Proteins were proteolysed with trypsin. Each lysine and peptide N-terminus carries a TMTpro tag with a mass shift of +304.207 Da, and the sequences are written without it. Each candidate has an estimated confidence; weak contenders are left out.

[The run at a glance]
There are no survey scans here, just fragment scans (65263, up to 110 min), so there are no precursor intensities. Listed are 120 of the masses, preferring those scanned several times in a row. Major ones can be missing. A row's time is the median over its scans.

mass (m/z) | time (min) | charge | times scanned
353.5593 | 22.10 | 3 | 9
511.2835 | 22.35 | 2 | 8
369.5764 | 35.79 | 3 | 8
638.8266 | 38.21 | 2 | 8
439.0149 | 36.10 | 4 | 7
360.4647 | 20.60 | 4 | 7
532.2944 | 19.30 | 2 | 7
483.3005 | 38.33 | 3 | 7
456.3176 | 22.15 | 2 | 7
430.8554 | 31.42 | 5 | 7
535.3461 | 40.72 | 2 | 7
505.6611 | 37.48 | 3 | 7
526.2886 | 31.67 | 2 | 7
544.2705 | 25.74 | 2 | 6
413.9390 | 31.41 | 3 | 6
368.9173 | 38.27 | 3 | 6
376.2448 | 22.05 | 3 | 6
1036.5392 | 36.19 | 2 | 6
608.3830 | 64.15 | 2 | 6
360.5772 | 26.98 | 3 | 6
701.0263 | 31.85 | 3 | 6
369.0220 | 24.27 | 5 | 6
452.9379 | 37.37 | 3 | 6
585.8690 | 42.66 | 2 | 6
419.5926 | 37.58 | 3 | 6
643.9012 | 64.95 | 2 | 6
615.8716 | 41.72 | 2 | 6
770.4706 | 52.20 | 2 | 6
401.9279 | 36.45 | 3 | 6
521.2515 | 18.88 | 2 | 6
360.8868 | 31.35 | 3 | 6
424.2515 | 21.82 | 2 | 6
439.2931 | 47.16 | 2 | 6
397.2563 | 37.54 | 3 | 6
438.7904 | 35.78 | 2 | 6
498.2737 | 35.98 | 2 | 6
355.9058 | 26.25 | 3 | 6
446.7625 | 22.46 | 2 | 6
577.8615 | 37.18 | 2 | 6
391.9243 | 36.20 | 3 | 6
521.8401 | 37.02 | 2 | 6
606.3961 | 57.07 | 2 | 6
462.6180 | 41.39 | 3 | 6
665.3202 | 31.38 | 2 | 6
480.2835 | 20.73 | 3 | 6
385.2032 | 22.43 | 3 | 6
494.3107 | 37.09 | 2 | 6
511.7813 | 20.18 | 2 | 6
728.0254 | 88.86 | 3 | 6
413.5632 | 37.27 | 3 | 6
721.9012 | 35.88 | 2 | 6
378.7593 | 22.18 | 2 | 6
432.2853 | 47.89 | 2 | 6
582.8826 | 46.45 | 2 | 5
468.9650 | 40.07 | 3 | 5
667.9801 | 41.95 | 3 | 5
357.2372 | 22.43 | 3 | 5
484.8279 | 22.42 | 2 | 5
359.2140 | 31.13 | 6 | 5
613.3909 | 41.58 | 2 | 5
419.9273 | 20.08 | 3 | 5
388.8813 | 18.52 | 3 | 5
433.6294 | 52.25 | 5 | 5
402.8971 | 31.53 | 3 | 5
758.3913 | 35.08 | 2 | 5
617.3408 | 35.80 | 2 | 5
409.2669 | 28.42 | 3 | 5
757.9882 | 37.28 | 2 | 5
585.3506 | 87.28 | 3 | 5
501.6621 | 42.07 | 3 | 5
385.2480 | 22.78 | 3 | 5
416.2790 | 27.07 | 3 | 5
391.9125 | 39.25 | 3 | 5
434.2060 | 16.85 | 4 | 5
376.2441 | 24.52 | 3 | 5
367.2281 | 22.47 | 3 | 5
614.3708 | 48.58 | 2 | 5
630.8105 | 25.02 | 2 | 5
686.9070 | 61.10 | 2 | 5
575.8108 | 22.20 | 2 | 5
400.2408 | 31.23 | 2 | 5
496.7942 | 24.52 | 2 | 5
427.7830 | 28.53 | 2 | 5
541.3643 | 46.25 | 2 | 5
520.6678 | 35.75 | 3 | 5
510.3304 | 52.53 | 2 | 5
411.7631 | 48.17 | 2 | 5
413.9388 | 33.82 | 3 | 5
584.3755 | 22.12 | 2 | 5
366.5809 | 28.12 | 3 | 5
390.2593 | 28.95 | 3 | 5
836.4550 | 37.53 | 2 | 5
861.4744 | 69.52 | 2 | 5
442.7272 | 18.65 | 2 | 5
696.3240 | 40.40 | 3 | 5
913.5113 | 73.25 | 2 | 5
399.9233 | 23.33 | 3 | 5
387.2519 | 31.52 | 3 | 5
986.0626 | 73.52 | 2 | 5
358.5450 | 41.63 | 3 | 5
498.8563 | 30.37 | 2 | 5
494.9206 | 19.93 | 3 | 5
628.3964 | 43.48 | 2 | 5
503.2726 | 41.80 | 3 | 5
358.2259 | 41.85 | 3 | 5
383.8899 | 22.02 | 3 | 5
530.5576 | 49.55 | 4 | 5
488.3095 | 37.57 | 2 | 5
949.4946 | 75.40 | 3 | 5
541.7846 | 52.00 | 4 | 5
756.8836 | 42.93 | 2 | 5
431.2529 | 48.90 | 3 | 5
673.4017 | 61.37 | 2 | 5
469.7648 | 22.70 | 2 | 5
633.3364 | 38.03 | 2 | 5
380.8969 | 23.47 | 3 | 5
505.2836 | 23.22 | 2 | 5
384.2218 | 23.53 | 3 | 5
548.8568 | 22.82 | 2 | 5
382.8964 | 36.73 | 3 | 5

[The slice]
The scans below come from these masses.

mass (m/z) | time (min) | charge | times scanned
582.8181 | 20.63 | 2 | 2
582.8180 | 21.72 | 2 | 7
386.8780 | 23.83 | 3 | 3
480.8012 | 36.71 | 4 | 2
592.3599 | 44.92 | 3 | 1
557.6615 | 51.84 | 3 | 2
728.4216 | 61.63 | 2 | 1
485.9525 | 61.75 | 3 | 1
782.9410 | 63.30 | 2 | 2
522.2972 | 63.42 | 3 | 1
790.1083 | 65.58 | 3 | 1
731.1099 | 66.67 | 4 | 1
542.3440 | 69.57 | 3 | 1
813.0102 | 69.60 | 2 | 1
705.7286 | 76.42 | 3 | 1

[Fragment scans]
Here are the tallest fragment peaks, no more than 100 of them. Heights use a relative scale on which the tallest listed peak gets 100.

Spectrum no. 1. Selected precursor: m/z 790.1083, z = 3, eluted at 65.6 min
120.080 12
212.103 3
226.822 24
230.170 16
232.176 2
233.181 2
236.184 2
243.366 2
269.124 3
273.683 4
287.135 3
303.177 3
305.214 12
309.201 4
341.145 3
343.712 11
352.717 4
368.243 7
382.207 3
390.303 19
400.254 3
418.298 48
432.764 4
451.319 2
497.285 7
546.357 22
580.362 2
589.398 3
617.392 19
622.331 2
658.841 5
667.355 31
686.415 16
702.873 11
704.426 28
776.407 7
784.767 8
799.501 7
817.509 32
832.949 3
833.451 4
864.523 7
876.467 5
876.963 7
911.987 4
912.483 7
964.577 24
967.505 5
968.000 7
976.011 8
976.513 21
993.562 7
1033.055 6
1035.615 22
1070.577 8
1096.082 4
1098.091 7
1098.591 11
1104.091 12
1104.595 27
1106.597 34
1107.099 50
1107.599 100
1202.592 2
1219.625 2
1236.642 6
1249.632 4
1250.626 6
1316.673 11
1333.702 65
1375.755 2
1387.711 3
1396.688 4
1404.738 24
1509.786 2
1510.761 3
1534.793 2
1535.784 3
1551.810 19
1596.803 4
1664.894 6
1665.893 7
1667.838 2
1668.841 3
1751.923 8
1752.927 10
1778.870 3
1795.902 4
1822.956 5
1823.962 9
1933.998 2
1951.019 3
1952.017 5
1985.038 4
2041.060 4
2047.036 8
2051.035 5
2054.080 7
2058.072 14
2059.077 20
Top candidate: IQASLFAPNEEEKQR - almost certain
Annotation:
imm F	120.080
internal-PN	212.103
internal-QAS-H2O	269.124
internal-QAS	287.135
y_2	303.177
whole tag	305.214
internal-PNE	341.145
y_3++	368.243
a_1	390.303
b_1	418.298
y_4++	432.764
y_5++	497.285
b_2	546.357
a_3	589.398
b_3	617.392
y_8-NH3++	658.841
y_8++	667.355
b_4-H2O	686.415
y_9++	702.873
b_4	704.426
y_10++	776.407
b_5-H2O	799.501
b_5	817.509
y_11++	832.949
y_11++ 13C	833.451
y_4	864.523
y_12++	876.467
y_12++ 13C	876.963
y_13++	911.987
y_13++ 13C	912.483
b_6	964.577
y_14-NH3++	967.505
y_14-NH3++ 13C	968.000
y_14++	976.011
y_5	993.562
b_7	1035.615
y_6-H2O	1104.595
y_7-NH3	1219.625
y_7	1236.642
y_8-NH3	1316.673
y_8	1333.702
b_10	1375.755
y_9-NH3	1387.711
y_9	1404.738
y_10-NH3	1534.793
y_10-NH3 13C	1535.784
y_10	1551.810
y_11	1664.894
y_11 13C	1665.893
y_12	1751.923
y_12 13C	1752.927
y_13	1822.956
y_13 13C	1823.962
y_14-NH3	1933.998
y_14	1951.019
y_14 13C	1952.017

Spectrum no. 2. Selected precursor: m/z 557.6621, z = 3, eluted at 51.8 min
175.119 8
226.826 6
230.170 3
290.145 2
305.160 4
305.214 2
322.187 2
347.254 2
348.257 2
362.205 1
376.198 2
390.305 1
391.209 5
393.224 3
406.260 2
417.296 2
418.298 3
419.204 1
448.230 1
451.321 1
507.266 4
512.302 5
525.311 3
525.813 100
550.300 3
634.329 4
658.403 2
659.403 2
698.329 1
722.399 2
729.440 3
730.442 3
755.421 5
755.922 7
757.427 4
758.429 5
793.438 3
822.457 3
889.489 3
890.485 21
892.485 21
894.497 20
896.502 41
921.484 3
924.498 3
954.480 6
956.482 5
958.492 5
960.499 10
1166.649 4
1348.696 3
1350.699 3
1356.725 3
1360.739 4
Top candidate: TVPFAKEDR - about even
Annotation:
y_1	175.119
y_2	290.145
whole tag	305.214
b_1	406.260
y_7	1166.649

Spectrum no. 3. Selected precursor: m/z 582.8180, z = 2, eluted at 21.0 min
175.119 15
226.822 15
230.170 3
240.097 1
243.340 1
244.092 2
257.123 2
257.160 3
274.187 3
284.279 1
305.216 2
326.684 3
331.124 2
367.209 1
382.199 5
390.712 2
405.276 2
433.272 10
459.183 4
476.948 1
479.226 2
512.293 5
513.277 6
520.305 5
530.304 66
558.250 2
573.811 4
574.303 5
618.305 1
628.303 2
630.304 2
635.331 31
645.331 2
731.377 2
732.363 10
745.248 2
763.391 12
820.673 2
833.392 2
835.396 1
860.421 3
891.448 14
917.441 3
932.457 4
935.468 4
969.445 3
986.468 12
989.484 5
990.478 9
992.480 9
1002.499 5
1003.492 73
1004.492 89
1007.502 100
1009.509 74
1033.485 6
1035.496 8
Top candidate: QSDQQVR - almost certain
Annotation:
y_1	175.119
y_2-NH3	257.160
y_2	274.187
whole tag	305.216
internal-SDQ	331.124
a_1	405.276
b_1	433.272
internal-SDQQ	459.183
y_4-H2O	512.293
y_4-NH3	513.277
b_2	520.305
y_4	530.304
p-H2O++	573.811
p-NH3++	574.303
b_3-NH3	618.305
y_5-NH3	628.303
b_3	635.331
y_5	645.331
y_6	732.363
b_4	763.391
b_5	891.448

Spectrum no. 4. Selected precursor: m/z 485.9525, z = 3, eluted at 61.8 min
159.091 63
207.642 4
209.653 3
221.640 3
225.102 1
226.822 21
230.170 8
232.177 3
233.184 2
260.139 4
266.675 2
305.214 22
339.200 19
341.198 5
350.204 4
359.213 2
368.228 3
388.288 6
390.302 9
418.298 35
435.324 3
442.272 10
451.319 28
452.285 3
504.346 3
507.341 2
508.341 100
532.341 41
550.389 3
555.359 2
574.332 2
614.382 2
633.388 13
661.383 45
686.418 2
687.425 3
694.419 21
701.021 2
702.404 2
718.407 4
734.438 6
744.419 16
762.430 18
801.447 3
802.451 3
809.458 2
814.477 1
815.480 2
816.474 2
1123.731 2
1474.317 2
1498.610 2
Top candidate: LNETWGK - almost certain
Annotation:
imm W	159.091
whole tag	305.214
y_3-NH3++	339.200
a_1	390.302
b_1	418.298
y_1	451.319
a_2	504.346
y_2	508.341
b_2	532.341
a_3	633.388
b_3	661.383
y_3	694.419
a_4	734.438
b_4-H2O	744.419
b_4	762.430

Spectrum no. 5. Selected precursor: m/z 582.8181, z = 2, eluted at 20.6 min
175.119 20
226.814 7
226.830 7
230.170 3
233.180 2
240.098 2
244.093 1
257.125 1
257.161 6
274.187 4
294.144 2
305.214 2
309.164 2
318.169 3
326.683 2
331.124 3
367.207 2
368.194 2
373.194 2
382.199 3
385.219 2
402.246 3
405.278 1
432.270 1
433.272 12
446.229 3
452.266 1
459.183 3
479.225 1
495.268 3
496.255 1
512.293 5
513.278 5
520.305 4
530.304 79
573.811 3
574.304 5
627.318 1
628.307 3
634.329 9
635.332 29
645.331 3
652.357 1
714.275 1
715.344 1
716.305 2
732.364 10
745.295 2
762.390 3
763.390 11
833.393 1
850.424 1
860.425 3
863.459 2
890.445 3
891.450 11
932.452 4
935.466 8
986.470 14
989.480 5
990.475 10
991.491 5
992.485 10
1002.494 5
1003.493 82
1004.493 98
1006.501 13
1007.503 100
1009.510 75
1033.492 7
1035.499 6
Same precursor as scan 3 and at about the same time. Recurring here: scan 3's b_3, b_4, b_5, y_1, y_2, y_4, y_5 and y_6.
Top candidate: QSDQQVR - almost certain
Annotation:
y_1	175.119
y_2-NH3	257.161
y_2	274.187
whole tag	305.214
internal-SDQ	331.124
y_3-NH3	385.219
y_3	402.246
a_1	405.278
b_1	433.272
internal-SDQQ	459.183
y_4-H2O	512.293
y_4-NH3	513.278
b_2	520.305
y_4	530.304
p-H2O++	573.811
p-NH3++	574.304
y_5-H2O	627.318
y_5-NH3	628.307
b_3	635.332
y_5	645.331
y_6	732.364
b_4	763.390
a_5	863.459
b_5	891.450

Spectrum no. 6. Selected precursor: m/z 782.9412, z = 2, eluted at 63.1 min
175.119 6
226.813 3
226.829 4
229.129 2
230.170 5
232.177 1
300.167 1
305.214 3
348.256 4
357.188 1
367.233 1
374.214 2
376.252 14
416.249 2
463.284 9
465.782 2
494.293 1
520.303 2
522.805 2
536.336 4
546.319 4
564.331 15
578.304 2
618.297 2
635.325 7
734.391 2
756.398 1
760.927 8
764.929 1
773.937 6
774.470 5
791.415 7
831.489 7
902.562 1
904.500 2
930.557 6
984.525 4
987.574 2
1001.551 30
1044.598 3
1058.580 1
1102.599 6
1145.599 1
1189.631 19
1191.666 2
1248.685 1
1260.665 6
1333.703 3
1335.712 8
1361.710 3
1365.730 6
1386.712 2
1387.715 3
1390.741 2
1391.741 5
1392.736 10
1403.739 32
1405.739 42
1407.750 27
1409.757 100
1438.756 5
Top candidate: ASTPLGVGGFGAAR - almost certain
Annotation:
y_1	175.119
y_2-NH3	229.129
y_3-NH3	300.167
whole tag	305.214
a_1	348.256
y_4-NH3	357.188
internal-PLGV	367.233
y_4	374.214
b_1	376.252
b_2	463.284
a_3	536.336
b_3-H2O	546.319
b_3	564.331
y_6	578.304
y_7-NH3	618.297
y_7	635.325
y_8	734.391
p-H2O++	773.937
b_5	774.470
y_9	791.415
b_6	831.489
a_7	902.562
y_10	904.500
b_7	930.557
y_11-NH3	984.525
b_8	987.574
y_11	1001.551
b_9	1044.598
y_12	1102.599
y_13	1189.631
b_10	1191.666
b_11	1248.685

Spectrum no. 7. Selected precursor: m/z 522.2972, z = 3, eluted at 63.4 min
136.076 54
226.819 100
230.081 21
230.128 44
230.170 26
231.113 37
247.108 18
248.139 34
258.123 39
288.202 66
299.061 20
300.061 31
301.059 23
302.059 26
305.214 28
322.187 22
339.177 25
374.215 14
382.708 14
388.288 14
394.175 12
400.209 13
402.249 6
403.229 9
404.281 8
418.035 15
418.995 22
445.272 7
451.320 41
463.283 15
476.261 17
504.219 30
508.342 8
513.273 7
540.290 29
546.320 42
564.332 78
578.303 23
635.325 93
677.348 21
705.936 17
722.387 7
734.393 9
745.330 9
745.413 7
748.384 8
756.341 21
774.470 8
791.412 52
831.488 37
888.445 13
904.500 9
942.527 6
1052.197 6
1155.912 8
Same neutral mass as scan 6, at another charge and at about the same time. Shared peaks include scan 6's b_5, b_6, y_4, y_6, y_7, y_8, y_9 and y_10.
Top candidate: ASTPLGVGGFGAAR - almost certain
Annotation:
whole tag	305.214
y_4	374.215
b_2-H2O	445.272
b_2	463.283
b_3-H2O	546.320
b_3	564.332
y_6	578.303
y_7	635.325
y_8	734.393
b_5	774.470
y_9	791.412
b_6	831.488
y_10	904.500

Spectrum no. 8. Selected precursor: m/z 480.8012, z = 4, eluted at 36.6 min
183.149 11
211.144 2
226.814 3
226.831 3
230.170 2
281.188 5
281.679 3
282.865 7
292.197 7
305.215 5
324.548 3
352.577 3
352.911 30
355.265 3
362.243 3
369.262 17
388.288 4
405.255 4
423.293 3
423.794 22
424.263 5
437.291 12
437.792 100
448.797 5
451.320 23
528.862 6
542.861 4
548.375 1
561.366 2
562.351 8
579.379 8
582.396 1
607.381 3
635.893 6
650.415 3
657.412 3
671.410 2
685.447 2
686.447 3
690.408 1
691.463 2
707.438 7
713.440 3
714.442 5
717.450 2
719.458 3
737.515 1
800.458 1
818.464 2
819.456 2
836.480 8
Top candidate: KHPIEGAQK - almost certain
Annotation:
internal-PI-CO	183.149
internal-PI	211.144
y_2-NH3++	281.679
b_2+++	292.197
whole tag	305.215
b_3+++	324.548
b_4+++	362.243
b_1++	369.262
b_5+++	405.255
b_6+++	424.263
b_2++	437.792
y_1	451.320
b_4++	542.861
y_2-H2O	561.366
y_2-NH3	562.351
y_2	579.379
b_5++	607.381
b_6++	635.893
y_3	650.415
b_7++	671.410
y_4-NH3	690.408
y_4	707.438
b_1	737.515
y_5-H2O	818.464
y_5-NH3	819.456
y_5	836.480

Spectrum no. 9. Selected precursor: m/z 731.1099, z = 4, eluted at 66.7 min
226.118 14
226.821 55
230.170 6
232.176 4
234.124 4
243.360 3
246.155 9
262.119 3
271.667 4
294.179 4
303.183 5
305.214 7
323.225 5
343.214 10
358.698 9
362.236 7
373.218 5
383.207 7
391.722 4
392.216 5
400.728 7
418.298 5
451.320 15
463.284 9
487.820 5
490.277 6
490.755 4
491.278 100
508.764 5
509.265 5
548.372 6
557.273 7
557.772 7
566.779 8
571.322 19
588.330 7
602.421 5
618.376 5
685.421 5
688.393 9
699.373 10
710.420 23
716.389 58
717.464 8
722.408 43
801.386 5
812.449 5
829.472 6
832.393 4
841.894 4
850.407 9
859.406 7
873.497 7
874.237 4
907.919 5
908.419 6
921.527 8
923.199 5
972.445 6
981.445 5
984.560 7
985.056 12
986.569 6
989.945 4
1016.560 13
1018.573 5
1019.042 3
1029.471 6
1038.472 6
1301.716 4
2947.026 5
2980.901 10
Top candidate: GEPQINFDDIELDDTDDRRPTR - almost certain
Annotation:
internal-PQ	226.118
internal-NF-CO	234.124
internal-NF	262.119
whole tag	305.214
y_5++	343.214
b_1	362.236
y_3	373.218
y_6-H2O++	391.722
y_6-NH3++	392.216
y_6++	400.728
a_2	463.284
b_2	491.278
y_8++	508.764
y_8++ 13C	509.265
y_9-H2O++	557.273
y_9-H2O++ 13C	557.772
b_3	588.330
y_5	685.421
a_4	688.393
b_4	716.389
b_5-NH3	812.449
b_5	829.472
b_19+++	850.407
y_16-NH3++	981.445
y_17-NH3++	1038.472

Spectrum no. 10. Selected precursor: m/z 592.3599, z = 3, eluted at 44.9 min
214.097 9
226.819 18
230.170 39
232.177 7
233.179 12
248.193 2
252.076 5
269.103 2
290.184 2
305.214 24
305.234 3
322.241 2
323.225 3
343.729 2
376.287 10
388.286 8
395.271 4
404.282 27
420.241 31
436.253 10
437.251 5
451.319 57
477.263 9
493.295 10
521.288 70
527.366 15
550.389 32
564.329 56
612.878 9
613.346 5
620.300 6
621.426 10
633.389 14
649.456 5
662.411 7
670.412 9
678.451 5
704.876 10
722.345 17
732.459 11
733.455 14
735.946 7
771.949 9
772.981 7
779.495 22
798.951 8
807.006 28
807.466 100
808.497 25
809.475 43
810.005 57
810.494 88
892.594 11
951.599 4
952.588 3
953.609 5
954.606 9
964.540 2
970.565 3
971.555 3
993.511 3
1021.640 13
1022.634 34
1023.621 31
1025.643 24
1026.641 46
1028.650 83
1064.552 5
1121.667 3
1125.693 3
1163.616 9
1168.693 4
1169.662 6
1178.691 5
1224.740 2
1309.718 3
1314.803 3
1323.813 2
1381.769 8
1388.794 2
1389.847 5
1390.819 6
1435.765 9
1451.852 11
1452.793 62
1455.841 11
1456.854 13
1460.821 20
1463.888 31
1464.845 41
Top candidate: MGNDKAVK - highly likely
Annotation:
whole tag	305.214
b_1	436.253
y_1	451.319
y_4++	527.366
y_2	550.389
b_6++	613.346
y_3	621.426
y_6-NH3++	633.389
y_7++	670.412
b_4	722.345

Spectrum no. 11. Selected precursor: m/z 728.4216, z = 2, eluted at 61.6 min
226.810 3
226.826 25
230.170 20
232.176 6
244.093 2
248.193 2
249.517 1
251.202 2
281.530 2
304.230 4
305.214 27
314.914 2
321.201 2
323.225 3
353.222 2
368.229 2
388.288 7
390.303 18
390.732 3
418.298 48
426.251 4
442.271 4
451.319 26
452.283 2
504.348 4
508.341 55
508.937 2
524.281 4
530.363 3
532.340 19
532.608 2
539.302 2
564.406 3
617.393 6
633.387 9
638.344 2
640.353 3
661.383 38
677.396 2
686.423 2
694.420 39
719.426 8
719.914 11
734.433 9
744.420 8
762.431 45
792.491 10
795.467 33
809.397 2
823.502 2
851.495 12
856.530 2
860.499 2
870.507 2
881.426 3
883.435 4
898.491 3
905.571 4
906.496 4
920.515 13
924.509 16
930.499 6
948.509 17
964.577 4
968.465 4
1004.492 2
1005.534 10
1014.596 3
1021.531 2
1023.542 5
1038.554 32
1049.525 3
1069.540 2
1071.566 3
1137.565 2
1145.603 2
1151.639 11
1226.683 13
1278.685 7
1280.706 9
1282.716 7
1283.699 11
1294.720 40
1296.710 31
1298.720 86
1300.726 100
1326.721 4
Same neutral mass as scan 4, in a different charge state and at about the same time. Recurring here: scan 4's b_1, b_2, b_3, b_4, y_1, y_2 and y_3.
Top candidate: LNETWGK - highly likely
Annotation:
internal-NE	244.093
whole tag	305.214
a_1	390.303
b_1	418.298
y_1	451.319
a_2	504.348
y_2	508.341
b_2	532.340
a_3	633.387
b_3	661.383
y_3-NH3	677.396
y_3	694.420
p-H2O++	719.426
p-NH3++	719.914
a_4	734.433
b_4-H2O	744.420
b_4	762.431
y_4	795.467
y_5-H2O	906.496
a_5	920.515
y_5	924.509
b_5-H2O	930.499
b_5	948.509
b_6	1005.534
y_6-NH3	1021.531
y_6	1038.554

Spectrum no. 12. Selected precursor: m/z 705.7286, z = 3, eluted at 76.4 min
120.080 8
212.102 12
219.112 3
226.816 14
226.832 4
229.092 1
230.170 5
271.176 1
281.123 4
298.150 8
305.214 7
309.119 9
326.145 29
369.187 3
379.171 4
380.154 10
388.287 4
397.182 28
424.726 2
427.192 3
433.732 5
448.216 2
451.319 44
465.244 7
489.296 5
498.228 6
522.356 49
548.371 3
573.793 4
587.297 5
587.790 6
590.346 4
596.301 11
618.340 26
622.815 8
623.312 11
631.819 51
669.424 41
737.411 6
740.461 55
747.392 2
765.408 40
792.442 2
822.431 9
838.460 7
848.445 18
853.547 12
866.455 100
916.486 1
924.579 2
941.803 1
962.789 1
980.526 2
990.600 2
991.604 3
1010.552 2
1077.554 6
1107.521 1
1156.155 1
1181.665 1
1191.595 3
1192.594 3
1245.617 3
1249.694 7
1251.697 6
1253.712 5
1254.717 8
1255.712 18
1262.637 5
Top candidate: PSEFTPNNAIAFAK - almost certain
Annotation:
imm F	120.080
internal-PN	212.102
internal-AF	219.112
internal-NN	229.092
whole tag	305.214
internal-PNN	326.145
internal-PNNA	397.182
internal-TPNN	427.192
y_1	451.319
b_2	489.296
y_2	522.356
a_3	590.346
b_3	618.340
y_3	669.424
a_4	737.411
y_4	740.461
b_4-H2O	747.392
b_4	765.408
a_5	838.460
b_5-H2O	848.445
y_5	853.547
b_5	866.455
y_6	924.579
b_7	1077.554
b_8	1191.595
b_8 13C	1192.594
b_9	1262.637

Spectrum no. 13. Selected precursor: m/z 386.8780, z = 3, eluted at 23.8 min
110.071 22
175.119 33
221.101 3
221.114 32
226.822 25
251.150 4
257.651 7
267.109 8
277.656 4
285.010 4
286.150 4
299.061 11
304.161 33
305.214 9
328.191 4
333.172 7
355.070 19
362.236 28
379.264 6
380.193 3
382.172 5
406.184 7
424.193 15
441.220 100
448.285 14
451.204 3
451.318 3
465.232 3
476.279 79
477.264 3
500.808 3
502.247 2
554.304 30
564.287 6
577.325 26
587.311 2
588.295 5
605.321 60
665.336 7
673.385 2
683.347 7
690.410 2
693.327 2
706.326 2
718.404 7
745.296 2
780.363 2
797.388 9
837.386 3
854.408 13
Top candidate: GNELHER - almost certain
Annotation:
imm H	110.071
y_1	175.119
y_3++	221.114
internal-LH	251.150
internal-HE	267.109
y_4++	277.656
y_2-H2O	286.150
y_2	304.161
whole tag	305.214
y_5-H2O++	333.172
b_1	362.236
internal-ELH	380.193
y_3-NH3	424.193
y_3	441.220
a_2	448.285
b_2	476.279
y_4	554.304
a_3	577.325
b_3-H2O	587.311
b_3-NH3	588.295
b_3	605.321
y_5-H2O	665.336
y_5	683.347
a_4	690.410
b_4	718.404
y_6-NH3	780.363
y_6	797.388

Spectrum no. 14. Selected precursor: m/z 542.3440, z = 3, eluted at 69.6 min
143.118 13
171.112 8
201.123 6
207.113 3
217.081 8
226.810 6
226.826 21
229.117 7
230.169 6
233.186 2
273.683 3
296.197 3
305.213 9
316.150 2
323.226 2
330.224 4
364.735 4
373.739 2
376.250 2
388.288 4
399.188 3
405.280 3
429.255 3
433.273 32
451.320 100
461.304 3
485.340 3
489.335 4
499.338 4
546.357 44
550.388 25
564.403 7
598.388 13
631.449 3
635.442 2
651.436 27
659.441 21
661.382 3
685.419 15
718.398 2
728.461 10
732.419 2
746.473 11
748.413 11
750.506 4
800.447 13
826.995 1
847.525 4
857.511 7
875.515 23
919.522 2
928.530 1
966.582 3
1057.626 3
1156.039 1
Top candidate: QLISEVTVK - almost certain
Annotation:
internal-IS	201.123
internal-SE	217.081
internal-EV	229.117
whole tag	305.213
internal-SEV	316.150
a_1	405.280
b_1	433.273
y_1	451.320
b_2	546.357
y_2	550.388
a_3	631.449
y_3	651.436
b_3	659.441
b_4-H2O	728.461
b_4	746.473
y_4	750.506
a_5	847.525
b_5-H2O	857.511
b_5	875.515
y_6	966.582
b_7-H2O	1057.626

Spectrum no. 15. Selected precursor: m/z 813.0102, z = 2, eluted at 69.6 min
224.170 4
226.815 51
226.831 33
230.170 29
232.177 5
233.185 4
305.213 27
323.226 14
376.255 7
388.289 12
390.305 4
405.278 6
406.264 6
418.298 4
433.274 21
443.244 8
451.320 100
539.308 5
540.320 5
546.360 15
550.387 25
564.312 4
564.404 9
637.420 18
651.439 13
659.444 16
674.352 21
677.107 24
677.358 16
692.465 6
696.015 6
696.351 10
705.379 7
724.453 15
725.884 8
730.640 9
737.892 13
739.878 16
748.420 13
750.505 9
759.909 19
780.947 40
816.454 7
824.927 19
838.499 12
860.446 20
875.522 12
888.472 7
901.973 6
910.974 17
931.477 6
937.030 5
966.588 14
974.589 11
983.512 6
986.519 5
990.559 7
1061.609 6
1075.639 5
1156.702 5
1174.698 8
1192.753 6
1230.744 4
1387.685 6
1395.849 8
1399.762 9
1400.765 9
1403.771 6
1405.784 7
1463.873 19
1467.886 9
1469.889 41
Same neutral mass as scan 14, in a different charge state and at about the same time. The peaks in common include that scan's b_2, b_3, b_5, y_1, y_2, y_3, y_4 and y_6.
Top candidate: QLISEVTVK - almost certain
Annotation:
a_1	405.278
b_1	433.274
y_1	451.320
b_2	546.360
y_2	550.387
y_3	651.439
b_3	659.444
y_4	750.505
b_5	875.522
y_6	966.588
b_6	974.589
b_7	1075.639
b_8-H2O	1156.702
b_8	1174.698
y_8	1192.753

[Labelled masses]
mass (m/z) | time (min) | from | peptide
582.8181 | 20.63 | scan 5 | QSDQQVR
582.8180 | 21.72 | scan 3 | QSDQQVR
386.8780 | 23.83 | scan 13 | GNELHER
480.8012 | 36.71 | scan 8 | KHPIEGAQK
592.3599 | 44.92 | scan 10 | MGNDKAVK
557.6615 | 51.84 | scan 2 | TVPFAKEDR (uncertain)
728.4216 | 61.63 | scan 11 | LNETWGK
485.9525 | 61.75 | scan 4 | LNETWGK
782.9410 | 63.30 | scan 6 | ASTPLGVGGFGAAR
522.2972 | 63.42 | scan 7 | ASTPLGVGGFGAAR
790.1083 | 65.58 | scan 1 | IQASLFAPNEEEKQR
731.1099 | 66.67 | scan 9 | GEPQINFDDIELDDTDDRRPTR
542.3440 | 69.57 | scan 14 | QLISEVTVK
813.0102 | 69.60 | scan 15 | QLISEVTVK
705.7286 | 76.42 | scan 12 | PSEFTPNNAIAFAK